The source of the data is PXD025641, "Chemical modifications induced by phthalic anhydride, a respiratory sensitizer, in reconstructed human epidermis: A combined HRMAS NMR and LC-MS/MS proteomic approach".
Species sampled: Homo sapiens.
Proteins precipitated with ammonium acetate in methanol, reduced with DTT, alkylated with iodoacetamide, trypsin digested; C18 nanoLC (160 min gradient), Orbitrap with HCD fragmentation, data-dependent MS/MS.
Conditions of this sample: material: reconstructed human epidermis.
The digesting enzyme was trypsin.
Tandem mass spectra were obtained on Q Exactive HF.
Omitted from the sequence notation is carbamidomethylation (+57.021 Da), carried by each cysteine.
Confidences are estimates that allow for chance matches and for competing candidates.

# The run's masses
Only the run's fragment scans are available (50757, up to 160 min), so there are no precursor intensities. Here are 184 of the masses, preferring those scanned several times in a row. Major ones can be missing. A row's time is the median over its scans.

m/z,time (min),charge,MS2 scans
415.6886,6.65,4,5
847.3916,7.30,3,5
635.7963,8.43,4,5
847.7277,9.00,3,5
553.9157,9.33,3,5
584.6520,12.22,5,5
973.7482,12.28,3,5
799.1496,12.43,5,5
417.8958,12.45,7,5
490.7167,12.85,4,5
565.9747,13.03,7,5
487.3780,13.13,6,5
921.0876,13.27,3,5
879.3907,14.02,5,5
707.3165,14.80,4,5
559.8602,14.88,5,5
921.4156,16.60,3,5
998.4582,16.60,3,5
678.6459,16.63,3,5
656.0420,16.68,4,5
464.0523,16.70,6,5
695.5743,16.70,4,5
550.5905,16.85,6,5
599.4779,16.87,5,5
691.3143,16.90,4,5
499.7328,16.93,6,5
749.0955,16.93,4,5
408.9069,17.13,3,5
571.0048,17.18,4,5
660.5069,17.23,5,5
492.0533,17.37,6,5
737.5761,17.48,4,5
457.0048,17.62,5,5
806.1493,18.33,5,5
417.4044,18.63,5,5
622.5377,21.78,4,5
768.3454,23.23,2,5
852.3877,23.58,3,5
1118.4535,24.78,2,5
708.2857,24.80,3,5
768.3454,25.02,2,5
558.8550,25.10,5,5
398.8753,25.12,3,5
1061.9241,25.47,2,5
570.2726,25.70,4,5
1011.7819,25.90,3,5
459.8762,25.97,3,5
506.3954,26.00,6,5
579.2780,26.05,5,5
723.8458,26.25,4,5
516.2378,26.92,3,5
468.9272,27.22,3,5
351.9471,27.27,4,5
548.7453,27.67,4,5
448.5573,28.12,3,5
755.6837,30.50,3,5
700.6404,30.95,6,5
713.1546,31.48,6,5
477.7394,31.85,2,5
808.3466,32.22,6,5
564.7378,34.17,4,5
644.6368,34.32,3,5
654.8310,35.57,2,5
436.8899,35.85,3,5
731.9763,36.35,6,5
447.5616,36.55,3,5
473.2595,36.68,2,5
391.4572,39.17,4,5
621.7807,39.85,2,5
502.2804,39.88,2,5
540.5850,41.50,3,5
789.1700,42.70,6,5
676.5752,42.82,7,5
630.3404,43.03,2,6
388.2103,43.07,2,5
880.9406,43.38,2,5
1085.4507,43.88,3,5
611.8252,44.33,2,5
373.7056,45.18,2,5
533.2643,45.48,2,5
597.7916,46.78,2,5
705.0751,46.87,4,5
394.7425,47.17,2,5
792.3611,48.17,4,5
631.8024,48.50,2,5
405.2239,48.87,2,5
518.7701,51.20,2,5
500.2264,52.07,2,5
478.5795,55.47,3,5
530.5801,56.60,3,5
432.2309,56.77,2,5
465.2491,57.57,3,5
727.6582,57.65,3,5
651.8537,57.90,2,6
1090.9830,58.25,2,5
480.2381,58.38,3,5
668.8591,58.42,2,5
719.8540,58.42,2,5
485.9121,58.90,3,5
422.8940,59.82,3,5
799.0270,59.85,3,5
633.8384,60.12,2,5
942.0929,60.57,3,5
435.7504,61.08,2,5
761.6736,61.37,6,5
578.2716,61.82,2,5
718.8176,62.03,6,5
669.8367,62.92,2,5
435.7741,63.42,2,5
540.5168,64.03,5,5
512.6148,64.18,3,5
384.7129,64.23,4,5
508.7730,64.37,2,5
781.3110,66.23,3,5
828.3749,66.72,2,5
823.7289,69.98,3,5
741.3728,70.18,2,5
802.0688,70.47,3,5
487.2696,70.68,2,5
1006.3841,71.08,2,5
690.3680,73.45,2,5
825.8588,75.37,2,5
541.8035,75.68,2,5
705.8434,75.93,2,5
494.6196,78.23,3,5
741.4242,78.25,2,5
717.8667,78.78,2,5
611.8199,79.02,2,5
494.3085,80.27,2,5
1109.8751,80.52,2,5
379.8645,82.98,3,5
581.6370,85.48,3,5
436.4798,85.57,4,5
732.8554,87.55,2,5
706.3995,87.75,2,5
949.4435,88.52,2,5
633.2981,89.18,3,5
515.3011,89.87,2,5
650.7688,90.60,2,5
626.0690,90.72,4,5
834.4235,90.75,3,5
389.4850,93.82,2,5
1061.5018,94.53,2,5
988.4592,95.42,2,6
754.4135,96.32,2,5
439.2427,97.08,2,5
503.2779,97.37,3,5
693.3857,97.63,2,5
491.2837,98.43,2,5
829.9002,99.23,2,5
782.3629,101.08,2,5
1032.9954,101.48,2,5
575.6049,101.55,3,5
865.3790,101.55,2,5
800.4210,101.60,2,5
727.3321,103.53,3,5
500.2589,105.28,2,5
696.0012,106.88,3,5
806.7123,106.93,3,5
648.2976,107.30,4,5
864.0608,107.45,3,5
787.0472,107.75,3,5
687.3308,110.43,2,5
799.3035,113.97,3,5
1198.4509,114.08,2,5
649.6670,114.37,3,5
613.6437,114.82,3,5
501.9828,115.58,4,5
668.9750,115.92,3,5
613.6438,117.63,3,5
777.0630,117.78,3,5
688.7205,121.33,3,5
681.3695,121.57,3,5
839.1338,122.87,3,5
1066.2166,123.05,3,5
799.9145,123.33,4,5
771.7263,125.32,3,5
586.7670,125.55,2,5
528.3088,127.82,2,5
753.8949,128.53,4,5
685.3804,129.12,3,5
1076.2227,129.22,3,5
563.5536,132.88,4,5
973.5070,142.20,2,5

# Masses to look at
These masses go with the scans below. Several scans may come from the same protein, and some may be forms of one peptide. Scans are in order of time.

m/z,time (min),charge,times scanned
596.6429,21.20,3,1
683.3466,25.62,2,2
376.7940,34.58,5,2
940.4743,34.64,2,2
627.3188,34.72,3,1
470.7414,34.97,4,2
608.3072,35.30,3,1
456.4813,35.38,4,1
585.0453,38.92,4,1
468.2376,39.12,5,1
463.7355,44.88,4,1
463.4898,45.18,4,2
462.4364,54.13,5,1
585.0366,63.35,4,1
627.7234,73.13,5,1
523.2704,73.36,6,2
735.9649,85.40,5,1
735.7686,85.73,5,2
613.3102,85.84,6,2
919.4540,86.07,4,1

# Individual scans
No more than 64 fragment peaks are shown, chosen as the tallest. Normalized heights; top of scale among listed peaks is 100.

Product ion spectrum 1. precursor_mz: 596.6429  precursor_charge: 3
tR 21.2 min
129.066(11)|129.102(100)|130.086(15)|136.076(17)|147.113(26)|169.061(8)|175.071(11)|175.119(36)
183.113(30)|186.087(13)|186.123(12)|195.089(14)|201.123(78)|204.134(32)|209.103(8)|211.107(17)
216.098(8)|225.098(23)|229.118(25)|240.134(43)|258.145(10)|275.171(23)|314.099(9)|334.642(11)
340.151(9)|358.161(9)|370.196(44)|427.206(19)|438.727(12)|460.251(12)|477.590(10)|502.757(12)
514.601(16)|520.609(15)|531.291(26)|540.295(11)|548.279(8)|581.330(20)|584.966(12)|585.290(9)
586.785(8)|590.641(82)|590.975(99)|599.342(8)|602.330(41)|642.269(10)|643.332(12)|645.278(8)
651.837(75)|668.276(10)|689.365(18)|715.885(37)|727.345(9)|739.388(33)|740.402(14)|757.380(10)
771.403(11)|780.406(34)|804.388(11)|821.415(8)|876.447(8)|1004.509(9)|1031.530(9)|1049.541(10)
Proposed peptide: EVEKLGQGAHHAAGQAGK
ID confidence: 99%
Other contenders: none found
Assigned peaks:
* 129.066 = internal GA
* 129.102 = y1-H2O
* 130.086 = y1-NH3
* 147.113 = y1
* 186.087 = internal GQ
* 186.123 = y2-H2O
* 201.123 = a2
* 204.134 = y2
* 209.103 = internal AH
* 211.107 = b2-H2O
* 229.118 = b2
* 258.145 = y3-NH3
* 275.171 = y3
* 340.151 = b3-H2O
* 358.161 = b3
* 370.196 = y8²⁺
* 438.727 = y9²⁺
* 460.251 = y5
* 477.590 = y15³⁺
* 502.757 = y11²⁺
* 520.609 = y16³⁺
* 531.291 = y6
* 581.330 = b5-H2O
* 586.785 = y13-NH3²⁺
* 590.641 = precursor-H2O³⁺
* 590.975 = precursor-NH3³⁺
* 599.342 = b5
* 602.330 = y7
* 643.332 = y14-NH3²⁺
* 651.837 = y14²⁺
* 715.885 = y15²⁺
* 739.388 = y8
* 757.380 = b15²⁺
* 771.403 = y16-H2O²⁺
* 780.406 = y16²⁺
* 821.415 = b17²⁺
* 876.447 = y9
* 1004.509 = y11
* 1031.530 = b10-H2O
* 1049.541 = b10

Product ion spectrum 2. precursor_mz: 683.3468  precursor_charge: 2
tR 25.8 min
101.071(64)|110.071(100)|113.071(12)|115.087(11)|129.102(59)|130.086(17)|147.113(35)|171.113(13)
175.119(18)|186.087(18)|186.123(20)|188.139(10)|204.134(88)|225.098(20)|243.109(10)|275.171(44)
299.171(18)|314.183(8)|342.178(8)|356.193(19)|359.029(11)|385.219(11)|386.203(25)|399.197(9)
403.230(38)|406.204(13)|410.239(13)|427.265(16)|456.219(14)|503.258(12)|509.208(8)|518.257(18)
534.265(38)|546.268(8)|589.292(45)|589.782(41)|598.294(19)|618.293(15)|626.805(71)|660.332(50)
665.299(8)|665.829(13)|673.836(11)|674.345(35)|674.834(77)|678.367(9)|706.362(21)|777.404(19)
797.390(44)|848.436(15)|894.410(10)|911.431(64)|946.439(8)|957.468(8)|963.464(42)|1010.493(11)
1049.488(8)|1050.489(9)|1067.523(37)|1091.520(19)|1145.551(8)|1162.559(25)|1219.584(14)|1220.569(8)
Proposed peptide: LGQGVNHAADQAGK
ID confidence: 99%
Other contenders: none found
Assigned peaks:
* 101.071 = Imm-Q
* 110.071 = Imm-H
* 129.102 = y1-H2O
* 130.086 = y1-NH3
* 147.113 = y1
* 171.113 = b2
* 186.087 = internal GQ
* 186.123 = y2-H2O
* 204.134 = y2
* 243.109 = internal GQG
* 275.171 = y3
* 299.171 = b3
* 342.178 = internal GQGV
* 356.193 = b4
* 385.219 = y4-H2O
* 386.203 = y4-NH3
* 399.197 = y8²⁺
* 403.230 = y4
* 456.219 = y9²⁺
* 518.257 = y5
* 534.265 = y11²⁺
* 546.268 = b11²⁺
* 589.292 = y6
* 589.782 = y12-NH3²⁺
* 598.294 = y12²⁺
* 618.293 = y13-NH3²⁺
* 626.805 = y13²⁺
* 660.332 = y7
* 674.345 = precursor-H2O²⁺
* 674.834 = precursor-NH3²⁺
* 678.367 = a7
* 706.362 = b7
* 777.404 = b8
* 797.390 = y8
* 848.436 = b9
* 894.410 = y9-NH3
* 911.431 = y9
* 946.439 = b10-NH3
* 963.464 = b10
* 1010.493 = y10
* 1050.489 = y11-NH3
* 1067.523 = y11
* 1091.520 = b11
* 1162.559 = b12
* 1219.584 = b13

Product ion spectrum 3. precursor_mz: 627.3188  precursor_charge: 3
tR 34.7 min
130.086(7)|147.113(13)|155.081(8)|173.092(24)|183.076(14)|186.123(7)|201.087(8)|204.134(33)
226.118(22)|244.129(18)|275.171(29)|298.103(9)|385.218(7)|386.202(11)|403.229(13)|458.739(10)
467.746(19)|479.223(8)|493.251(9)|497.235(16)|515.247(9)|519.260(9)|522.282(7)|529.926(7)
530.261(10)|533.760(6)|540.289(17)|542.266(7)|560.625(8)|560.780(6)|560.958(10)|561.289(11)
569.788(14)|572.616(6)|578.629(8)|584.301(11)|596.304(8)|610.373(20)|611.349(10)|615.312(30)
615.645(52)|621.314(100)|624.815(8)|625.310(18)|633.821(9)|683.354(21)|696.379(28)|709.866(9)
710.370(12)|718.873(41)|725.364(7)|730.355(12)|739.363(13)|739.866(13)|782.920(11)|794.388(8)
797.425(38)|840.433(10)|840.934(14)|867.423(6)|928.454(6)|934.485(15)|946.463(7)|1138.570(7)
Proposed peptide: EADKAVQGFHTGVHQAGK
ID confidence: 99%
Other contenders: none found
Assigned peaks:
* 130.086 = y1-NH3
* 147.113 = y1
* 173.092 = a2
* 183.076 = b2-H2O
* 186.123 = y2-H2O
* 201.087 = b2
* 204.134 = y2
* 244.129 = internal DK
* 275.171 = y3
* 298.103 = b3-H2O
* 385.218 = y4-H2O
* 386.202 = y4-NH3
* 403.229 = y4
* 458.739 = y9-H2O²⁺
* 467.746 = y9²⁺
* 497.235 = b5-H2O
* 515.247 = b5
* 522.282 = y15³⁺
* 540.289 = y5
* 542.266 = b10²⁺
* 560.625 = y16³⁺
* 560.780 = y11-H2O²⁺
* 560.958 = y16³⁺ 13C
* 561.289 = y16³⁺ 13C2
* 569.788 = y11²⁺
* 584.301 = y17³⁺
* 596.304 = b6-H2O
* 621.314 = precursor-H2O³⁺
* 624.815 = y12-H2O²⁺
* 625.310 = y12-NH3²⁺
* 633.821 = y12²⁺
* 683.354 = y13²⁺
* 696.379 = y7
* 709.866 = y14-H2O²⁺
* 710.370 = y14-H2O²⁺ 13C
* 718.873 = y14²⁺
* 730.355 = b14-H2O²⁺
* 739.363 = b14²⁺
* 739.866 = b14²⁺ 13C
* 782.920 = y15²⁺
* 794.388 = b15-H2O²⁺
* 797.425 = y8
* 840.433 = y16²⁺
* 840.934 = y16²⁺ 13C
* 867.423 = b17²⁺
* 928.454 = b9-H2O
* 934.485 = y9
* 946.463 = b9
* 1138.570 = y11

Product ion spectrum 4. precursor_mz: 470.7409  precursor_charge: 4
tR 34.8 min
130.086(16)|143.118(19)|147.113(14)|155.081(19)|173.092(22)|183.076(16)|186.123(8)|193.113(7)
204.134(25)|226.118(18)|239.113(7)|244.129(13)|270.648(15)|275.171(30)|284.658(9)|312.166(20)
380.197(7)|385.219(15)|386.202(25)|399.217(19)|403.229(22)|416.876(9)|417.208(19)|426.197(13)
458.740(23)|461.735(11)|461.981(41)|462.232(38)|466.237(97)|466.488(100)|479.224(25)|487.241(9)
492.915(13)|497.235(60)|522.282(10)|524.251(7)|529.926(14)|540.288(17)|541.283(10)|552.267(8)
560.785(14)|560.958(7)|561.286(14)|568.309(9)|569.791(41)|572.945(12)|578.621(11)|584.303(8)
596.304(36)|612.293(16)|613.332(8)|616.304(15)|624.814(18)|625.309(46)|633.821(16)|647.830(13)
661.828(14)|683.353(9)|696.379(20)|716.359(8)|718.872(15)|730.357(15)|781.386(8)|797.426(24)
The same neutral mass as scan 3, at another charge and at about the same time. Recurring here: scan 3's y7, y8, y11²⁺, y12²⁺, y13²⁺, y14²⁺, y15³⁺ and y17³⁺.
Proposed peptide: EADKAVQGFHTGVHQAGK
ID confidence: 99%
Other contenders: none found
Assigned peaks:
* 130.086 = y1-NH3
* 147.113 = y1
* 173.092 = a2
* 183.076 = b2-H2O
* 186.123 = y2-H2O
* 204.134 = y2
* 239.113 = internal HT
* 244.129 = internal DK
* 270.648 = y5²⁺
* 275.171 = y3
* 312.166 = y9³⁺
* 380.197 = y11³⁺
* 385.219 = y4-H2O
* 386.202 = y4-NH3
* 399.217 = y8²⁺
* 403.229 = y4
* 426.197 = b4-H2O
* 458.740 = y9-H2O²⁺
* 466.237 = precursor-H2O⁴⁺
* 466.488 = precursor-NH3⁴⁺
* 497.235 = b5-H2O
* 522.282 = y15³⁺
* 540.288 = y5
* 541.283 = y10²⁺
* 560.785 = y11-H2O²⁺
* 561.286 = y11-H2O²⁺ 13C
* 569.791 = y11²⁺
* 578.621 = b17³⁺
* 584.303 = y17³⁺
* 596.304 = b6-H2O
* 612.293 = b12-H2O²⁺
* 624.814 = y12-H2O²⁺
* 625.309 = y12-NH3²⁺
* 633.821 = y12²⁺
* 661.828 = b13-H2O²⁺
* 683.353 = y13²⁺
* 696.379 = y7
* 718.872 = y14²⁺
* 730.357 = b14-H2O²⁺
* 781.386 = b8-H2O
* 797.426 = y8

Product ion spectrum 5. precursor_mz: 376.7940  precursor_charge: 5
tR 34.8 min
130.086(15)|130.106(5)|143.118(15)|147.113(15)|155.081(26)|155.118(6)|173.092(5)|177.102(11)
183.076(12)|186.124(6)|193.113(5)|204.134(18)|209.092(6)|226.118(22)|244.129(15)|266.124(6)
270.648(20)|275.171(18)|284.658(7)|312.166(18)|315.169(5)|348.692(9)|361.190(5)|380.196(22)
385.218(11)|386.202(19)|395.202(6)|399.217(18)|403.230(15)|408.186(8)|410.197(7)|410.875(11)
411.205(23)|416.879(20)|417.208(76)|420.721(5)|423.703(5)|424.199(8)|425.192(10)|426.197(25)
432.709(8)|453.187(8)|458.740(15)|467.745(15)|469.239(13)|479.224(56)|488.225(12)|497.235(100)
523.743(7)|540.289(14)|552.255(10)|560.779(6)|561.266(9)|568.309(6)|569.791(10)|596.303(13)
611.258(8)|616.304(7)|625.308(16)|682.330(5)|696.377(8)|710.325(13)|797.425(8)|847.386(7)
The same neutral mass as scan 4, in a different charge state and at about the same time. Recurring here: scan 4's y5, y5²⁺, y7, y8, y8²⁺, y9³⁺, y11²⁺ and y11³⁺.
Proposed peptide: EADKAVQGFHTGVHQAGK
ID confidence: 99%
Other contenders: none found
Assigned peaks:
* 130.086 = y1-NH3
* 147.113 = y1
* 173.092 = a2
* 183.076 = b2-H2O
* 186.124 = y2-H2O
* 204.134 = y2
* 244.129 = internal DK
* 266.124 = internal HQ
* 270.648 = y5²⁺
* 275.171 = y3
* 312.166 = y9³⁺
* 348.692 = y7²⁺
* 361.190 = y10³⁺
* 380.196 = y11³⁺
* 385.218 = y4-H2O
* 386.202 = y4-NH3
* 395.202 = internal HTGV
* 399.217 = y8²⁺
* 403.230 = y4
* 426.197 = b4-H2O
* 458.740 = y9-H2O²⁺
* 467.745 = y9²⁺
* 497.235 = b5-H2O
* 540.289 = y5
* 569.791 = y11²⁺
* 596.303 = b6-H2O
* 625.308 = y12-NH3²⁺
* 696.377 = y7
* 797.425 = y8

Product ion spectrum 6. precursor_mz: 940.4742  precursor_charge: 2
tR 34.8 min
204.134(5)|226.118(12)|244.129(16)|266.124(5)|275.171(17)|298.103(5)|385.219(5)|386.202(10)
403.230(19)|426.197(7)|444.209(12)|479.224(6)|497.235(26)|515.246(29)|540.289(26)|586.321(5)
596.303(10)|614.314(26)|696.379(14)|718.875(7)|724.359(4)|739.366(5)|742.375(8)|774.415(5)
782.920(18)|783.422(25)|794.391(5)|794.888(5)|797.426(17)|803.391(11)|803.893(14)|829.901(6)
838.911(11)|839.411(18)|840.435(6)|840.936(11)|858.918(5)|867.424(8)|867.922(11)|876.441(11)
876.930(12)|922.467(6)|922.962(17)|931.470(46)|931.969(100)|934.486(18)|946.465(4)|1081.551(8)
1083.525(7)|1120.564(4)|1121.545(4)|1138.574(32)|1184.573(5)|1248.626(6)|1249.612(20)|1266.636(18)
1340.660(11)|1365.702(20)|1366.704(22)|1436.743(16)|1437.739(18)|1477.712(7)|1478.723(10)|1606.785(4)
Same neutral mass as scan 5, in a different charge state and at about the same time. Recurring here: that scan's y2, y3, y4, y5, y7 and y8.
Proposed peptide: EADKAVQGFHTGVHQAGK
ID confidence: 99%
Other contenders: none found
Assigned peaks:
* 204.134 = y2
* 244.129 = internal DK
* 266.124 = internal HQ
* 275.171 = y3
* 298.103 = b3-H2O
* 385.219 = y4-H2O
* 386.202 = y4-NH3
* 403.230 = y4
* 426.197 = b4-H2O
* 444.209 = b4
* 497.235 = b5-H2O
* 515.246 = b5
* 540.289 = y5
* 586.321 = a6
* 596.303 = b6-H2O
* 614.314 = b6
* 696.379 = y7
* 718.875 = y14²⁺
* 724.359 = b7-H2O
* 739.366 = b14²⁺
* 742.375 = b7
* 774.415 = y15-NH3²⁺
* 782.920 = y15²⁺
* 783.422 = y15²⁺ 13C
* 794.391 = b15-H2O²⁺
* 794.888 = b15-H2O²⁺ 13C
* 797.426 = y8
* 803.391 = b15²⁺
* 803.893 = b15²⁺ 13C
* 829.901 = b16-H2O²⁺
* 838.911 = b16²⁺
* 839.411 = b16²⁺ 13C
* 840.435 = y16²⁺
* 840.936 = y16²⁺ 13C
* 867.424 = b17²⁺
* 867.922 = b17²⁺ 13C
* 931.470 = precursor-H2O²⁺
* 931.969 = precursor-NH3²⁺
* 934.486 = y9
* 946.465 = b9
* 1081.551 = y10
* 1083.525 = b10
* 1120.564 = y11-H2O
* 1121.545 = y11-NH3
* 1138.574 = y11
* 1184.573 = b11
* 1248.626 = y12-H2O
* 1249.612 = y12-NH3
* 1266.636 = y12
* 1340.660 = b13
* 1365.702 = y13
* 1366.704 = y13 13C
* 1436.743 = y14
* 1437.739 = y14 13C
* 1477.712 = b14
* 1478.723 = b14 13C

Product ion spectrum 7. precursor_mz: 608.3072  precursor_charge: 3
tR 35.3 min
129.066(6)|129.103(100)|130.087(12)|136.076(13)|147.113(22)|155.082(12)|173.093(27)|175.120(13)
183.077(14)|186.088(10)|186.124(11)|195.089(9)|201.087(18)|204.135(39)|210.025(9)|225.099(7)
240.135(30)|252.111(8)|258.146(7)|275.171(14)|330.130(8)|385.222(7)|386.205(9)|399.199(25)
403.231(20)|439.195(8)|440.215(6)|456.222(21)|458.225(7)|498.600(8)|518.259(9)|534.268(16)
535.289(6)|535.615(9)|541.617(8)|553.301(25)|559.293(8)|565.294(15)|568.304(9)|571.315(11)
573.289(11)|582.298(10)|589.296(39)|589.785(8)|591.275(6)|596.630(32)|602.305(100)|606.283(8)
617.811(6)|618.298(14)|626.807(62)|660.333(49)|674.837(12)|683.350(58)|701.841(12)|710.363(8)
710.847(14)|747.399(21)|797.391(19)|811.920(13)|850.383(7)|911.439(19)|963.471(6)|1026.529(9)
Against scan 2, the neutral mass is about 457.22 Da heavier. Shared peaks include that scan's y6, y7, y8, y8²⁺, y9, y9²⁺, y11²⁺ and y13²⁺.
Proposed peptide: EAEKLGQGVNHAADQAGK
ID confidence: 99%
Other contenders: none found
Assigned peaks:
* 129.066 = internal AG
* 129.103 = y1-H2O
* 130.087 = y1-NH3
* 147.113 = y1
* 173.093 = a2
* 183.077 = b2-H2O
* 186.088 = internal GQ
* 186.124 = y2-H2O
* 201.087 = b2
* 204.135 = y2
* 252.111 = internal NH
* 258.146 = y3-NH3
* 275.171 = y3
* 330.130 = b3
* 385.222 = y4-H2O
* 386.205 = y4-NH3
* 399.199 = y8²⁺
* 403.231 = y4
* 440.215 = b4-H2O
* 456.222 = y9²⁺
* 458.225 = b4
* 498.600 = y15³⁺
* 518.259 = y5
* 534.268 = y11²⁺
* 541.617 = y16³⁺
* 553.301 = b5-H2O
* 565.294 = y17³⁺
* 571.315 = b5
* 573.289 = b11-H2O²⁺
* 582.298 = b11²⁺
* 589.296 = y6
* 589.785 = y12-NH3²⁺
* 602.305 = precursor-H2O³⁺
* 617.811 = b12²⁺
* 618.298 = y13-NH3²⁺
* 626.807 = y13²⁺
* 660.333 = y7
* 674.837 = y14-NH3²⁺
* 683.350 = y14²⁺
* 701.841 = b14-H2O²⁺
* 710.847 = b14²⁺
* 747.399 = y15²⁺
* 797.391 = y8
* 811.920 = y16²⁺
* 911.439 = y9
* 1026.529 = b10

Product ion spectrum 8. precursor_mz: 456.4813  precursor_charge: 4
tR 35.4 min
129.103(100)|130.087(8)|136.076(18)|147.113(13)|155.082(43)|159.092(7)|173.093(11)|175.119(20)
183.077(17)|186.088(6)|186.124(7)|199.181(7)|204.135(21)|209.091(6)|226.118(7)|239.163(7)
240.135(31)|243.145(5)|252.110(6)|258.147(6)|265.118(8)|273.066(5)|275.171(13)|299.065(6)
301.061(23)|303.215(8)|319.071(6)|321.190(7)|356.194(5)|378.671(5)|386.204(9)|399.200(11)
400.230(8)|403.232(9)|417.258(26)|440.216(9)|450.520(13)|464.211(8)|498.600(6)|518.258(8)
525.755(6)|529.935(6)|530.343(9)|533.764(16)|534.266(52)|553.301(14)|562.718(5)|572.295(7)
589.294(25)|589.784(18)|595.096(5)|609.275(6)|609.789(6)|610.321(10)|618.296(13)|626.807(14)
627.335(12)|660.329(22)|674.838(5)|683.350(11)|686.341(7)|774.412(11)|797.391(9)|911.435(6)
Same neutral mass as scan 7, at another charge and at about the same time. Shared peaks include that scan's y7, y8, y8²⁺, y9, y11²⁺, y13²⁺, y14²⁺ and y15³⁺.
Proposed peptide: EAEKLGQGVNHAADQAGK
ID confidence: 99%
Other contenders: none found
Assigned peaks:
* 129.103 = y1-H2O
* 130.087 = y1-NH3
* 147.113 = y1
* 173.093 = a2
* 183.077 = b2-H2O
* 186.088 = internal GQ
* 186.124 = y2-H2O
* 204.135 = y2
* 252.110 = internal NH
* 258.147 = y3-NH3
* 275.171 = y3
* 356.194 = internal LGQG
* 386.204 = y4-NH3
* 399.200 = y8²⁺
* 403.232 = y4
* 440.216 = b4-H2O
* 498.600 = y15³⁺
* 518.258 = y5
* 525.755 = y11-NH3²⁺
* 534.266 = y11²⁺
* 553.301 = b5-H2O
* 589.294 = y6
* 589.784 = y12-NH3²⁺
* 610.321 = b6-H2O
* 618.296 = y13-NH3²⁺
* 626.807 = y13²⁺
* 660.329 = y7
* 674.838 = y14-NH3²⁺
* 683.350 = y14²⁺
* 797.391 = y8
* 911.435 = y9

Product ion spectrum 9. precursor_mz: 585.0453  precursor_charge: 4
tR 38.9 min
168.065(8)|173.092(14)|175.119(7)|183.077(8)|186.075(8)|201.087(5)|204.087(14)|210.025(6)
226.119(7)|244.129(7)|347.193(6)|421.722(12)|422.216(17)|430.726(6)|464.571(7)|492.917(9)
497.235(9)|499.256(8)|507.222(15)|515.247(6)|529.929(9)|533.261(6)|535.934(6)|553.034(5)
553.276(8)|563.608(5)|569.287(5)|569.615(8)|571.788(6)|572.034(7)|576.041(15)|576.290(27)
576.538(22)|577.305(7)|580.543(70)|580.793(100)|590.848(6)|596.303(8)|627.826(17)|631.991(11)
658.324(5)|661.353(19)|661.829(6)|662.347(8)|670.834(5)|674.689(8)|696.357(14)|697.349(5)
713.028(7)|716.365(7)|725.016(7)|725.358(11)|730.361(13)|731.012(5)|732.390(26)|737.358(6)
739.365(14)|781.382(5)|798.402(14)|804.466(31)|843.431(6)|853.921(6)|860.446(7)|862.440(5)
Relative to scan 3, the neutral mass is about 457.22 Da heavier. Shared peaks include that scan's b2, b5 and b14²⁺. Shifted by that mass, divided by the ion's charge: that scan's y2 to 661.353 (y6 here), y3 to 732.390 (y7 here), y4 to 860.446 (y8 here), y9²⁺ to 696.357 (y13²⁺ here), y11²⁺ to 798.402 (y15²⁺ here).
Proposed peptide: EADKAVQGFHTGVHQAGKEAEK
ID confidence: 99%
Other contenders: none found
Assigned peaks:
* 173.092 = a2
* 183.077 = b2-H2O
* 201.087 = b2
* 244.129 = internal DK
* 347.193 = y3
* 421.722 = y8-H2O²⁺
* 422.216 = y8-NH3²⁺
* 430.726 = y8²⁺
* 464.571 = y13³⁺
* 497.235 = b5-H2O
* 499.256 = y9²⁺
* 515.247 = b5
* 533.261 = b10-H2O²⁺
* 535.934 = b15³⁺
* 577.305 = y11²⁺
* 580.543 = precursor-H2O⁴⁺
* 580.793 = precursor-NH3⁴⁺
* 596.303 = b6-H2O
* 627.826 = y12²⁺
* 631.991 = y18³⁺
* 661.353 = y6
* 661.829 = b13-H2O²⁺
* 670.834 = b13²⁺
* 674.689 = y19³⁺
* 696.357 = y13²⁺
* 713.028 = y20³⁺
* 730.361 = b14-H2O²⁺
* 732.390 = y7
* 739.365 = b14²⁺
* 781.382 = b8-H2O
* 798.402 = y15²⁺
* 843.431 = y8-NH3
* 853.921 = y16-NH3²⁺
* 860.446 = y8

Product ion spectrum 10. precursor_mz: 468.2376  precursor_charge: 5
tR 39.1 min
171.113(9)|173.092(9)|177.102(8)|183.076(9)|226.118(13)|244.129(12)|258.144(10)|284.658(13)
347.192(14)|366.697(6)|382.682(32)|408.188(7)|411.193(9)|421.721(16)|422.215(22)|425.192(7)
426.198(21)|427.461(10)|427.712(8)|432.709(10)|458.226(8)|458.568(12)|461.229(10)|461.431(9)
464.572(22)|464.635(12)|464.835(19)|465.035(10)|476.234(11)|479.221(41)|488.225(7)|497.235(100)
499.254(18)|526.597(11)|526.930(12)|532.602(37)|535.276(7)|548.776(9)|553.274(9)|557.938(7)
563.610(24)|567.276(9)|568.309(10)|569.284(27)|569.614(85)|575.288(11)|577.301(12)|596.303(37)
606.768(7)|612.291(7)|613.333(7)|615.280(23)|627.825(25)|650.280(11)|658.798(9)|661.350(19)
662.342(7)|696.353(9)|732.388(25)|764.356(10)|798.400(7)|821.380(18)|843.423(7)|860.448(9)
The same neutral mass as scan 9, in a different charge state and at about the same time. Shared peaks include scan 9's y7, y8, y9²⁺, y11²⁺, y12²⁺, y13²⁺, y13³⁺ and y15²⁺.
Proposed peptide: EADKAVQGFHTGVHQAGKEAEK
ID confidence: 99%
Other contenders: none found
Assigned peaks:
* 171.113 = internal AV
* 173.092 = a2
* 183.076 = b2-H2O
* 244.129 = internal DK
* 258.144 = y2-H2O
* 347.192 = y3
* 366.697 = y7²⁺
* 421.721 = y8-H2O²⁺
* 422.215 = y8-NH3²⁺
* 426.198 = b4-H2O
* 458.226 = y4-H2O
* 464.572 = y13³⁺
* 464.635 = precursor-H2O⁵⁺
* 464.835 = precursor-NH3⁵⁺
* 465.035 = precursor-NH3⁵⁺ 13C
* 476.234 = y4
* 497.235 = b5-H2O
* 499.254 = y9²⁺
* 532.602 = y15³⁺
* 575.288 = y16³⁺
* 577.301 = y11²⁺
* 596.303 = b6-H2O
* 612.291 = b12-H2O²⁺
* 627.825 = y12²⁺
* 661.350 = y6
* 696.353 = y13²⁺
* 732.388 = y7
* 798.400 = y15²⁺
* 843.423 = y8-NH3
* 860.448 = y8

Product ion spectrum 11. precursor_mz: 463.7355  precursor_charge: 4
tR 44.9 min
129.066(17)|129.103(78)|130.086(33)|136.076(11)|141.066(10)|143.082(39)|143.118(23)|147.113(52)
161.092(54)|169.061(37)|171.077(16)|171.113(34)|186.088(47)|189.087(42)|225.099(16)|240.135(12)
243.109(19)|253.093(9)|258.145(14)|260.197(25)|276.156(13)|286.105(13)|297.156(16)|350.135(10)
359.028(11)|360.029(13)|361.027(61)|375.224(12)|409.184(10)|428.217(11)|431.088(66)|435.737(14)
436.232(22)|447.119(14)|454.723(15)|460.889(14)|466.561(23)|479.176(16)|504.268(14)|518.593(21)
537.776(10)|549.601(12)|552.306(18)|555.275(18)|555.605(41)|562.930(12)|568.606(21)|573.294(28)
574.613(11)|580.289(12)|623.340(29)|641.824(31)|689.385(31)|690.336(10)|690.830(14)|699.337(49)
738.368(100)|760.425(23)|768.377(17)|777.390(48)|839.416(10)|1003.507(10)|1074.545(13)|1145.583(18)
Relative to scan 2, this peptide measures about 486.23 Da heavier. Recurring here: scan 2's b2 and y1. Moved by the same mass, divided by the ion's charge: scan 2's y9²⁺ to 699.337 (y13²⁺ here), y11²⁺ to 777.390 (y15²⁺ here).
Proposed peptide: LGQGVN(deam)HAADQAGKEVEK
ID confidence: 95%
Other contenders: none found
Assigned peaks:
* 129.103 = y1-H2O
* 130.086 = y1-NH3
* 143.118 = a2
* 147.113 = y1
* 171.113 = b2
* 243.109 = internal GQG
* 258.145 = y2-H2O
* 276.156 = y2
* 375.224 = y3
* 409.184 = internal GVN(deam)H
* 428.217 = y12³⁺
* 435.737 = y8-H2O²⁺
* 436.232 = y8-NH3²⁺
* 466.561 = y13³⁺
* 504.268 = y4
* 518.593 = y15³⁺
* 537.776 = y10²⁺
* 573.294 = y11²⁺
* 580.289 = y17³⁺
* 641.824 = y12²⁺
* 689.385 = y6
* 690.336 = y13-H2O²⁺
* 690.830 = y13-NH3²⁺
* 699.337 = y13²⁺
* 760.425 = y7
* 768.377 = y15-H2O²⁺
* 777.390 = y15²⁺
* 1003.507 = y9
* 1074.545 = y10
* 1145.583 = y11

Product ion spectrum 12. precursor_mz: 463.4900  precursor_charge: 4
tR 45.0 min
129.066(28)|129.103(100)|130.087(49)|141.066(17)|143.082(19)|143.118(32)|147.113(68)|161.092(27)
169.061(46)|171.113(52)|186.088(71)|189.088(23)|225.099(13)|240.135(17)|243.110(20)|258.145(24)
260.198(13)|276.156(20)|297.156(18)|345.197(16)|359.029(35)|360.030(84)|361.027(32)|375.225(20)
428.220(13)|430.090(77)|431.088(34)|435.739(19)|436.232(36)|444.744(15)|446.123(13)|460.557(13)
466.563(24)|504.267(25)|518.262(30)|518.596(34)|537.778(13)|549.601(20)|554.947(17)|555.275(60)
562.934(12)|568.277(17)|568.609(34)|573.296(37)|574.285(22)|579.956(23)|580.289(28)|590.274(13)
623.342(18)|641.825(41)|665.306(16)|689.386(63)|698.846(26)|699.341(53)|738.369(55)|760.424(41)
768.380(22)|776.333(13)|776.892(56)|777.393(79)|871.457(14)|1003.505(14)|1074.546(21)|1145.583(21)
Against scan 11, the neutral mass is about 0.98 Da lighter. The peaks in common include that scan's y7, y9, y10, y10²⁺, y11, y11²⁺, y12²⁺ and y12³⁺. Shifted by that mass, divided by the ion's charge: that scan's y13²⁺ to 698.846, y15²⁺ to 776.892, y15³⁺ to 518.262, y17³⁺ to 579.956.
Proposed peptide: LGQGVNHAADQAGKEVEK
ID confidence: 99%
Other contenders: none found
Assigned peaks:
* 129.066 = internal AG
* 129.103 = y1-H2O
* 130.087 = y1-NH3
* 143.082 = internal AA
* 143.118 = a2
* 147.113 = y1
* 171.113 = b2
* 186.088 = internal GQ
* 243.110 = internal GQG
* 258.145 = y2-H2O
* 276.156 = y2
* 345.197 = y6²⁺
* 375.225 = y3
* 428.220 = y12³⁺
* 435.739 = y8-H2O²⁺
* 436.232 = y8-NH3²⁺
* 444.744 = y8²⁺
* 504.267 = y4
* 518.262 = y15³⁺
* 518.596 = y15³⁺ 13C
* 537.778 = y10²⁺
* 573.296 = y11²⁺
* 579.956 = y17³⁺
* 580.289 = y17³⁺ 13C
* 641.825 = y12²⁺
* 689.386 = y6
* 698.846 = y13²⁺
* 760.424 = y7
* 768.380 = y15-NH3²⁺
* 776.892 = y15²⁺
* 777.393 = y15²⁺ 13C
* 871.457 = y8-NH3
* 1003.505 = y9
* 1074.546 = y10
* 1145.583 = y11

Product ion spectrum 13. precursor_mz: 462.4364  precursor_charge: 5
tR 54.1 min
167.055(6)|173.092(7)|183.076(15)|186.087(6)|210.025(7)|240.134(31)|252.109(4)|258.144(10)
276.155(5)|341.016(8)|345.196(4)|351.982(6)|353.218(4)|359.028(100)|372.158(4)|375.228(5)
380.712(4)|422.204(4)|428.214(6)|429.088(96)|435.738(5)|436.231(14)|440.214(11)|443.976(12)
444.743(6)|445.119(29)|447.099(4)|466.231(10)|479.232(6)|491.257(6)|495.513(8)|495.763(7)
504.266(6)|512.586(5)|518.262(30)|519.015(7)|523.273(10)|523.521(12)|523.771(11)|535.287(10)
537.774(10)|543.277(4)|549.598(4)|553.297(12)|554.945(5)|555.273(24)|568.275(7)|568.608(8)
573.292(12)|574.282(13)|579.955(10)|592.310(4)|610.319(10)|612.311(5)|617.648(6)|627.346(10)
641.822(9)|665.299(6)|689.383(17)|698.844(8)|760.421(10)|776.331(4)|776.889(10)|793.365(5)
Compared with scan 12, this peptide measures about 457.21 Da heavier. Shared peaks include that scan's y10²⁺, y11²⁺, y12²⁺, y12³⁺, y13²⁺, y15²⁺, y15³⁺ and y17³⁺.
Proposed peptide: EAEKLGQGVNHAADQAGKEVEK
ID confidence: 99%
Other contenders: none found
Assigned peaks:
* 173.092 = a2
* 183.076 = b2-H2O
* 258.144 = y2-H2O
* 276.155 = y2
* 345.196 = y6²⁺
* 380.712 = y7²⁺
* 428.214 = y12³⁺
* 435.738 = y8-H2O²⁺
* 436.231 = y8-NH3²⁺
* 440.214 = b4-H2O
* 444.743 = y8²⁺
* 466.231 = y13³⁺
* 504.266 = y4
* 518.262 = y15³⁺
* 537.774 = y10²⁺
* 553.297 = b5-H2O
* 573.292 = y11²⁺
* 579.955 = y17³⁺
* 610.319 = b6-H2O
* 617.648 = y18³⁺
* 641.822 = y12²⁺
* 689.383 = y6
* 698.844 = y13²⁺
* 760.421 = y7
* 776.889 = y15²⁺

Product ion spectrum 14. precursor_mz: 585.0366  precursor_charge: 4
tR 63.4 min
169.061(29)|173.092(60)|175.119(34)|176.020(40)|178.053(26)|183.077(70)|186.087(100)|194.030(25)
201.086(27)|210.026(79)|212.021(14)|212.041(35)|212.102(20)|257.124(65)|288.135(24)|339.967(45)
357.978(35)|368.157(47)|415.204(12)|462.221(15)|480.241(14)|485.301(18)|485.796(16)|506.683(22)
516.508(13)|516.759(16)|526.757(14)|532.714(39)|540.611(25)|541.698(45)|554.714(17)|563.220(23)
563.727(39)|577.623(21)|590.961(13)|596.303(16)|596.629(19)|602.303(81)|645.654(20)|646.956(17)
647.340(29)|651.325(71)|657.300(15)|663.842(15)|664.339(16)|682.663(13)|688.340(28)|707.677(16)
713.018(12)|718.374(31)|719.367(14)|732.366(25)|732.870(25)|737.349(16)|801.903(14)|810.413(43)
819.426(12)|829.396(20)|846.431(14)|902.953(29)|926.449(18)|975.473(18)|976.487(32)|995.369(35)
Proposed peptide: EAGQFGQGVHHTLEQAGKEADK
ID confidence: 99%
Other contenders: none found
Assigned peaks:
* 173.092 = a2
* 183.077 = b2-H2O
* 201.086 = b2
* 257.124 = internal AGQ
* 368.157 = b4-H2O
* 415.204 = y8-NH3²⁺
* 462.221 = y4
* 540.611 = y15³⁺
* 602.303 = y17³⁺
* 647.340 = y6
* 651.325 = y18³⁺
* 663.842 = y12²⁺
* 664.339 = y12²⁺ 13C
* 713.018 = y20³⁺
* 718.374 = y7
* 732.366 = y13²⁺
* 732.870 = y13²⁺ 13C
* 737.349 = b14-H2O²⁺
* 801.903 = y15-NH3²⁺
* 810.413 = y15²⁺
* 846.431 = y8
* 902.953 = y17²⁺
* 975.473 = y9
* 976.487 = y18²⁺

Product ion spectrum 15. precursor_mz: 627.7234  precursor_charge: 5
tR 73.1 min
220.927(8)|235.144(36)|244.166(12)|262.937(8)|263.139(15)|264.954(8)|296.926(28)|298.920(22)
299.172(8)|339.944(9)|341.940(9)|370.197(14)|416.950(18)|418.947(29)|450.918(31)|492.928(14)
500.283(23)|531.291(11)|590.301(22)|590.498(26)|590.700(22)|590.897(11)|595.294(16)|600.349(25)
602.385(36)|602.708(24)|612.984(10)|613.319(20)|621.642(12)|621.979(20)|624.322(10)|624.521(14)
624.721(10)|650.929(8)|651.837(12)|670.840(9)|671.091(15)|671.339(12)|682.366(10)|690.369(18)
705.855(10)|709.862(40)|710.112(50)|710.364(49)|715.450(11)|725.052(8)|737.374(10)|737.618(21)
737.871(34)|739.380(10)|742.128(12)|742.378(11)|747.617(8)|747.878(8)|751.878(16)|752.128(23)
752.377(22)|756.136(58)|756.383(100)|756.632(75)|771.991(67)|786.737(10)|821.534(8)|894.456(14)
Compared with scan 1, the neutral mass is about 1346.67 Da heavier. Shared peaks include that scan's y6, y8, y8²⁺ and y14²⁺.
Proposed peptide: LGQGVNHAADQAGKEVEKLGQGAHHAAGQAGK
ID confidence: 60%
Other contenders: none found
Assigned peaks:
* 299.172 = b3
* 370.197 = y8²⁺
* 531.291 = y6
* 595.294 = y13²⁺
* 624.322 = precursor-NH3⁵⁺
* 624.521 = precursor-NH3⁵⁺ 13C
* 624.721 = precursor-NH3⁵⁺ 13C2
* 651.837 = y14²⁺
* 739.380 = y8
* 786.737 = y24³⁺
* 894.456 = y18²⁺

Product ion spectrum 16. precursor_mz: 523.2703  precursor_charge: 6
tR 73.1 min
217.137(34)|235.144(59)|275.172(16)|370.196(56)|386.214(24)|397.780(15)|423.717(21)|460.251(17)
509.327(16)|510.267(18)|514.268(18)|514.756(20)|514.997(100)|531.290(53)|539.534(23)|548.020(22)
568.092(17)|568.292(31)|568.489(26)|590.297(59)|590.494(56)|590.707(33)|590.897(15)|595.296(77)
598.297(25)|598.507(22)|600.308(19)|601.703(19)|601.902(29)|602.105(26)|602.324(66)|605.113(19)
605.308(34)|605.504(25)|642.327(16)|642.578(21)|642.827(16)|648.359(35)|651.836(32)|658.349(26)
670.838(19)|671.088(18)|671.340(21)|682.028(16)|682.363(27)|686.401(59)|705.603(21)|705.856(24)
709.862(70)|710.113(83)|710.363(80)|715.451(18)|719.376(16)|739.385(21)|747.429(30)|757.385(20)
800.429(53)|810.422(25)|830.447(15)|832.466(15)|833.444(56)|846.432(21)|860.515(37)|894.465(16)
Against scan 1, the neutral mass is about 1346.67 Da heavier. Recurring here: that scan's y3, y5, y6, y7, y8, y8²⁺ and y14²⁺.
Proposed peptide: LGQGVNHAADQAGKEVEKLGQGAHHAAGQAGK
ID confidence: 90%
Other contenders: none found
Assigned peaks:
* 275.172 = y3
* 370.196 = y8²⁺
* 460.251 = y5
* 514.268 = y6-NH3
* 531.290 = y6
* 595.296 = y13²⁺
* 602.324 = y7
* 651.836 = y14²⁺
* 658.349 = y20³⁺
* 682.028 = y21³⁺
* 682.363 = y21³⁺ 13C
* 739.385 = y8
* 810.422 = y25³⁺
* 894.465 = y18²⁺

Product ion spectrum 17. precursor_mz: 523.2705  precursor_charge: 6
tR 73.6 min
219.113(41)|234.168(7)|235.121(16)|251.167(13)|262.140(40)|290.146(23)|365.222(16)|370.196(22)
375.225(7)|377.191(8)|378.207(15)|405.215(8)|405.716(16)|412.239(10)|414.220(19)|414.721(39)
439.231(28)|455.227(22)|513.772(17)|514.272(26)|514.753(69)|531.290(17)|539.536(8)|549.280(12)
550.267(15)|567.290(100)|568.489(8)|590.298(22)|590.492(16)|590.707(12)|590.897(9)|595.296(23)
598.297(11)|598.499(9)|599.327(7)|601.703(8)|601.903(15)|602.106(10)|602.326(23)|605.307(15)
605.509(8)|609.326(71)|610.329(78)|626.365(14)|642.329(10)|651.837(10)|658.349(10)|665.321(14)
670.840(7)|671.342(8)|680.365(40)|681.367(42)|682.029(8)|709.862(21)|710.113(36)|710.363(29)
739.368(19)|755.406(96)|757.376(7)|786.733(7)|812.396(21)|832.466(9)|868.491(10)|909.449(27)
The same precursor as scan 16 and at about the same time. The peaks in common include scan 16's y6, y7, y8²⁺, y13²⁺, y14²⁺, y20³⁺ and y21³⁺.
Proposed peptide: LGQGVNHAADQAGKEVEKLGQGAHHAAGQAGK
ID confidence: 90%
Other contenders: none found
Assigned peaks:
* 370.196 = y8²⁺
* 531.290 = y6
* 595.296 = y13²⁺
* 602.326 = y7
* 651.837 = y14²⁺
* 658.349 = y20³⁺
* 682.029 = y21³⁺
* 786.733 = y24³⁺

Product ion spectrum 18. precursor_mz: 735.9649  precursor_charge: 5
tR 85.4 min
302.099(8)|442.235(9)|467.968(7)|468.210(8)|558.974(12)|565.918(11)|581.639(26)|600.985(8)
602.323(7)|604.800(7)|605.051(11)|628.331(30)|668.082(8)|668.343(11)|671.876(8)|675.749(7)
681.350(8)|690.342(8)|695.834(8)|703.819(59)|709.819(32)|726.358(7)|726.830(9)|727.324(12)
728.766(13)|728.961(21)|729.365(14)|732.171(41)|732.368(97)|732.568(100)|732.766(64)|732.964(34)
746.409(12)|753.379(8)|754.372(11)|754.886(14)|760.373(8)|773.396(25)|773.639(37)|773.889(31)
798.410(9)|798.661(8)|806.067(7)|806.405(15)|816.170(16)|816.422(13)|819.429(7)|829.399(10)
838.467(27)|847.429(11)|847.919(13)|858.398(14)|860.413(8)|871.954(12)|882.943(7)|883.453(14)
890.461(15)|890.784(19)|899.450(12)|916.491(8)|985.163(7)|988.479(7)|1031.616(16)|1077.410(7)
Proposed peptide: EGDIAVHGVQPGVHEAGKEAGQFGQGVHHTLEQAGK via the M+1 peak
ID confidence: 60%
Other contenders: EGDIAVHGVQPGVHEAGKEAGQ(deam)FGQGVHHTLEQAGK [15%]; EGDIAVHGVQ(deam)PGVHEAGKEAGQFGQGVHHTLEQAGK [10%]
Assigned peaks for the leading candidate:
* 302.099 = b3
* 442.235 = y8²⁺
* 468.210 = b5-H2O
* 628.331 = y6-NH3
* 681.350 = y13²⁺
* 690.342 = b14-NH3²⁺
* 732.171 = precursor-H2O⁵⁺
* 732.368 = precursor-NH3⁵⁺
* 732.568 = precursor-NH3⁵⁺ 13C
* 732.766 = precursor-NH3⁵⁺ 13C2
* 732.964 = precursor-NH3⁵⁺ 13C3
* 746.409 = y7
* 754.372 = b15-H2O²⁺
* 754.886 = y14²⁺
* 760.373 = y22³⁺
* 806.067 = y23³⁺
* 806.405 = y23³⁺ 13C
* 847.429 = y16²⁺
* 860.413 = b9-H2O
* 882.943 = y17²⁺
* 883.453 = y8
* 890.461 = y26³⁺
* 985.163 = y29³⁺
* 988.479 = b10-H2O

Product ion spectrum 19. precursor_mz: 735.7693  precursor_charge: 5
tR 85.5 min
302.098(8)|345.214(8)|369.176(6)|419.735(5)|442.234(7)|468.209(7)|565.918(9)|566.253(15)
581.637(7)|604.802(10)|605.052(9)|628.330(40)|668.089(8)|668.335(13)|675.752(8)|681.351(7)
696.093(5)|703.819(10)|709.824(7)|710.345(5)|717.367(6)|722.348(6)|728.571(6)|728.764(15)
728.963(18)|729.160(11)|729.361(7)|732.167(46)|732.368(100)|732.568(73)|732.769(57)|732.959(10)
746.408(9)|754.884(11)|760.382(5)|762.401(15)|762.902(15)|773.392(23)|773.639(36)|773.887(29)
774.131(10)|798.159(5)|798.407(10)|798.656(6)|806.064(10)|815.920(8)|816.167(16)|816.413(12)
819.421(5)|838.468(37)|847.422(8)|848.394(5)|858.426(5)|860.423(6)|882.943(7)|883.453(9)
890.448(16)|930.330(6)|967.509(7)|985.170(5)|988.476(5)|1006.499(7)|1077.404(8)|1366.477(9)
Proposed peptide: EGDIAVHGVQPGVHEAGKEAGQFGQGVHHTLEQAGK
ID confidence: 90%
Other contenders: none found
Assigned peaks:
* 302.098 = b3
* 442.234 = y8²⁺
* 468.209 = b5-H2O
* 628.330 = y6-NH3
* 681.351 = y13²⁺
* 717.367 = y21³⁺
* 722.348 = b7
* 732.167 = precursor-H2O⁵⁺
* 732.368 = precursor-NH3⁵⁺
* 732.568 = precursor-NH3⁵⁺ 13C
* 732.769 = precursor-NH3⁵⁺ 13C2
* 746.408 = y7
* 754.884 = y14²⁺
* 760.382 = y22³⁺
* 806.064 = y23³⁺
* 847.422 = y16²⁺
* 860.423 = b9-H2O
* 882.943 = y17²⁺
* 883.453 = y8
* 890.448 = y26³⁺
* 985.170 = y29³⁺
* 988.476 = b10-H2O
* 1006.499 = b10

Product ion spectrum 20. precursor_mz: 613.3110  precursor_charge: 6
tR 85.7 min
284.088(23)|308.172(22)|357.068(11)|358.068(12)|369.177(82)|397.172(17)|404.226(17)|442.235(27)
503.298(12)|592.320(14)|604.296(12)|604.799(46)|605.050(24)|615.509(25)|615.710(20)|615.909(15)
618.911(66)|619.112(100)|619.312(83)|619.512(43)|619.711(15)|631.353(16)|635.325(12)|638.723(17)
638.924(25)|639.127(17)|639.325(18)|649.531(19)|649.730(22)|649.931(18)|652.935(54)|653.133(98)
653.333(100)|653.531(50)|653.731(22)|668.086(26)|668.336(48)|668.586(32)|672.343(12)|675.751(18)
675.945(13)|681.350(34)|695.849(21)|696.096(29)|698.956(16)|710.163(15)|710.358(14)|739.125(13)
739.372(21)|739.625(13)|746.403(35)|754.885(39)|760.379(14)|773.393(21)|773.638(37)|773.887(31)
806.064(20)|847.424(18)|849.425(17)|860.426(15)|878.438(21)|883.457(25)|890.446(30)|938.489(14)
The same neutral mass as scan 19, in a different charge state and at about the same time. Shared peaks include scan 19's y8, y8²⁺, y13²⁺, y14²⁺, y16²⁺, y22³⁺, y23³⁺ and y26³⁺.
Proposed peptide: EGDIAVHGVQPGVHEAGKEAGQFGQGVHHTLEQAGK
ID confidence: 90%
Other contenders: none found
Assigned peaks:
* 284.088 = b3-H2O
* 397.172 = b4-H2O
* 442.235 = y8²⁺
* 672.343 = y13-H2O²⁺
* 681.350 = y13²⁺
* 746.403 = y7
* 754.885 = y14²⁺
* 760.379 = y22³⁺
* 806.064 = y23³⁺
* 847.424 = y16²⁺
* 860.426 = b9-H2O
* 878.438 = b9
* 883.457 = y8
* 890.446 = y26³⁺
Probable second peptide in the scan: LQHVEDGVLSMQVASAR, charge 3, m/z 613.98; its peaks: y4 404.226, y5 503.298, y6 631.353, y8 849.425

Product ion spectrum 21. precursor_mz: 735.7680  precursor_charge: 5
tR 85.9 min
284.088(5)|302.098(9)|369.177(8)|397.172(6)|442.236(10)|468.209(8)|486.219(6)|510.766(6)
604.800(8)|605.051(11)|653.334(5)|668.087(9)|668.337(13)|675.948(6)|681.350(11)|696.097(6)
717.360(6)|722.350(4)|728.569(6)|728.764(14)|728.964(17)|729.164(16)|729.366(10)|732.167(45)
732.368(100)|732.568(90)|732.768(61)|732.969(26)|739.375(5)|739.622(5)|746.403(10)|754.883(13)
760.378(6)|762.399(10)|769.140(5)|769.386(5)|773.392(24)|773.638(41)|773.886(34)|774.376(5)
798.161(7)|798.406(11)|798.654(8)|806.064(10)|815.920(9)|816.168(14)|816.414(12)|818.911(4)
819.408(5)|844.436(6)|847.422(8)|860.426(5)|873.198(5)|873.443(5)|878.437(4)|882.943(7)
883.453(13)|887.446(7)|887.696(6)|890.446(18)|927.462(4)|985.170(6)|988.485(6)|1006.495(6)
Same precursor as scan 19 and at about the same time. Recurring here: scan 19's y14²⁺, y16²⁺, y17²⁺, y21³⁺, y22³⁺, y23³⁺, y26³⁺ and y29³⁺.
Proposed peptide: EGDIAVHGVQPGVHEAGKEAGQFGQGVHHTLEQAGK
ID confidence: 90%
Other contenders: none found
Assigned peaks:
* 284.088 = b3-H2O
* 302.098 = b3
* 397.172 = b4-H2O
* 442.236 = y8²⁺
* 468.209 = b5-H2O
* 486.219 = b5
* 510.766 = y9²⁺
* 681.350 = y13²⁺
* 717.360 = y21³⁺
* 722.350 = b7
* 732.167 = precursor-H2O⁵⁺
* 732.368 = precursor-NH3⁵⁺
* 732.568 = precursor-NH3⁵⁺ 13C
* 732.768 = precursor-NH3⁵⁺ 13C2
* 732.969 = precursor-NH3⁵⁺ 13C3
* 746.403 = y7
* 754.883 = y14²⁺
* 760.378 = y22³⁺
* 806.064 = y23³⁺
* 818.911 = y15²⁺
* 819.408 = y15²⁺ 13C
* 847.422 = y16²⁺
* 860.426 = b9-H2O
* 878.437 = b9
* 882.943 = y17²⁺
* 883.453 = y17²⁺ 13C
* 890.446 = y26³⁺
* 985.170 = y29³⁺
* 988.485 = b10-H2O
* 1006.495 = b10

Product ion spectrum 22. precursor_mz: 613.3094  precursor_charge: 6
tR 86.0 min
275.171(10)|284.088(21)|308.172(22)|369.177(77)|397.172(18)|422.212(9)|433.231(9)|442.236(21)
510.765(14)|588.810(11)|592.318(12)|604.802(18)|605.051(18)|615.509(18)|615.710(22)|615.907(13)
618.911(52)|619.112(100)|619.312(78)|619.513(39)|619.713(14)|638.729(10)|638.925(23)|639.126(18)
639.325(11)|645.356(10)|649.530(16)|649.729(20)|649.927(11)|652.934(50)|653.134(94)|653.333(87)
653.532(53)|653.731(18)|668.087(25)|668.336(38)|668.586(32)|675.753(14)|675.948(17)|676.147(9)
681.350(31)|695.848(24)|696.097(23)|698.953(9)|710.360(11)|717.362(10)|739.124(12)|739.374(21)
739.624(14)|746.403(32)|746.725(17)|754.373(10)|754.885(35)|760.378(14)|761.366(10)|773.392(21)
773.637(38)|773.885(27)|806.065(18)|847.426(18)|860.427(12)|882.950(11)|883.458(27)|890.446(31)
Same neutral mass as scan 19, in a different charge state and at about the same time. Shared peaks include that scan's y13²⁺, y14²⁺, y16²⁺, y17²⁺, y21³⁺, y22³⁺, y23³⁺ and y26³⁺.
Proposed peptide: EGDIAVHGVQPGVHEAGKEAGQFGQGVHHTLEQAGK
ID confidence: 90%
Other contenders: none found
Assigned peaks:
* 275.171 = y3
* 284.088 = b3-H2O
* 308.172 = internal AVH
* 397.172 = b4-H2O
* 422.212 = internal HGVQ
* 433.231 = y8-H2O²⁺
* 442.236 = y8²⁺
* 510.765 = y9²⁺
* 588.810 = y11²⁺
* 645.356 = y6
* 681.350 = y13²⁺
* 717.362 = y21³⁺
* 746.403 = y7
* 754.373 = b15-H2O²⁺
* 754.885 = y14²⁺
* 760.378 = y22³⁺
* 761.366 = b8-H2O
* 806.065 = y23³⁺
* 847.426 = y16²⁺
* 860.427 = b9-H2O
* 882.950 = y17²⁺
* 883.458 = y8
* 890.446 = y26³⁺

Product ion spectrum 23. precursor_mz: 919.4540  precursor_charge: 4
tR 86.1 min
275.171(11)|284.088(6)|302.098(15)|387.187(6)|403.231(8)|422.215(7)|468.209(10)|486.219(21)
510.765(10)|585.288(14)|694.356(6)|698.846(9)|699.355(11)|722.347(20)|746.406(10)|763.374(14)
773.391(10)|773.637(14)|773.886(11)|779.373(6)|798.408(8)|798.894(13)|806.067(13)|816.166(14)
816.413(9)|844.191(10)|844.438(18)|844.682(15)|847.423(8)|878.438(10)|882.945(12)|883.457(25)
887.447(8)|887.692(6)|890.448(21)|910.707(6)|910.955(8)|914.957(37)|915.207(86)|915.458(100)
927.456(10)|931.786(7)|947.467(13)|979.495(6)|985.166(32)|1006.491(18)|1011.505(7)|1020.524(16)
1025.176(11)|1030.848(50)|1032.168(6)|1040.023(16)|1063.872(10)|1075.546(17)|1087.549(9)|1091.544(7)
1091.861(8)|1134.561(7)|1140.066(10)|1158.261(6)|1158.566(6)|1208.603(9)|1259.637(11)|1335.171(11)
The same neutral mass as scan 21, in a different charge state and at about the same time. Recurring here: scan 21's b10, y7, y9²⁺, y16²⁺, y17²⁺, y23³⁺, y26³⁺ and y29³⁺.
Proposed peptide: EGDIAVHGVQPGVHEAGKEAGQFGQGVHHTLEQAGK
ID confidence: 99%
Other contenders: none found
Assigned peaks:
* 275.171 = y3
* 284.088 = b3-H2O
* 302.098 = b3
* 403.231 = y4
* 422.215 = internal HGVQ
* 468.209 = b5-H2O
* 486.219 = b5
* 510.765 = y9²⁺
* 585.288 = b6
* 694.356 = a7
* 698.846 = b14²⁺
* 722.347 = b7
* 746.406 = y7
* 763.374 = b15²⁺
* 779.373 = b8
* 798.894 = b16²⁺
* 806.067 = y23³⁺
* 844.191 = y33⁴⁺
* 844.438 = y33⁴⁺ 13C
* 844.682 = y33⁴⁺ 13C2
* 847.423 = y16²⁺
* 878.438 = b9
* 882.945 = y17²⁺
* 883.457 = y8
* 890.448 = y26³⁺
* 914.957 = precursor-H2O⁴⁺
* 915.207 = precursor-NH3⁴⁺
* 915.458 = precursor-NH3⁴⁺ 13C
* 947.467 = y18²⁺
* 985.166 = y29³⁺
* 1006.491 = b10
* 1011.505 = y19²⁺
* 1020.524 = y9
* 1030.848 = y30³⁺
* 1040.023 = y20²⁺
* 1063.872 = y31³⁺
* 1075.546 = y21²⁺
* 1087.549 = y32³⁺
* 1091.544 = b32³⁺
* 1140.066 = y22²⁺
* 1208.603 = y23²⁺
* 1259.637 = b13
* 1335.171 = y26²⁺

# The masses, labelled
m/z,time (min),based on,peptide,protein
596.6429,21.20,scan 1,EVEKLGQGAHHAAGQAGK,SBSN
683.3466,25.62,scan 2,LGQGVNHAADQAGK,SBSN
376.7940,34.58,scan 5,EADKAVQGFHTGVHQAGK,SBSN
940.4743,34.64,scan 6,EADKAVQGFHTGVHQAGK,SBSN
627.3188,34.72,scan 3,EADKAVQGFHTGVHQAGK,SBSN
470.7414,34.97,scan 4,EADKAVQGFHTGVHQAGK,SBSN
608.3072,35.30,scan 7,EAEKLGQGVNHAADQAGK,SBSN
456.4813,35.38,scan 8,EAEKLGQGVNHAADQAGK,SBSN
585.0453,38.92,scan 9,EADKAVQGFHTGVHQAGKEAEK,SBSN
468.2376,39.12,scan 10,EADKAVQGFHTGVHQAGKEAEK,SBSN
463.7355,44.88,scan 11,LGQGVN(deam)HAADQAGKEVEK,SBSN
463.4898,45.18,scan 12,LGQGVNHAADQAGKEVEK,SBSN
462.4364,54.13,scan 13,EAEKLGQGVNHAADQAGKEVEK,SBSN
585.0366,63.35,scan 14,EAGQFGQGVHHTLEQAGKEADK,SBSN
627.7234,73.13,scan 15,LGQGVNHAADQAGKEVEKLGQGAHHAAGQAGK (uncertain),"SBSN, if the peptide is right"
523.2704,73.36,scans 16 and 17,LGQGVNHAADQAGKEVEKLGQGAHHAAGQAGK,SBSN
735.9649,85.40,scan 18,EGDIAVHGVQPGVHEAGKEAGQFGQGVHHTLEQAGK via the M+1 peak (uncertain),"SBSN, if the peptide is right"
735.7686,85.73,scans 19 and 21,EGDIAVHGVQPGVHEAGKEAGQFGQGVHHTLEQAGK,SBSN
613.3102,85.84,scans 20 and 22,EGDIAVHGVQPGVHEAGKEAGQFGQGVHHTLEQAGK,SBSN
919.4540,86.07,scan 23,EGDIAVHGVQPGVHEAGKEAGQFGQGVHHTLEQAGK,SBSN

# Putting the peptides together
- Scans 1, 2, 3, 4, 5, 6, 7, 8, 9, 10, 11, 12, 13, 14, 16, 17, 19, 20, 21, 22 and 23: 10 peptides of Suprabasin (SBSN, Q6UWP8). These scans cover residues 436-525 of its 590 residues. Scans 15 and 18 may belong here too.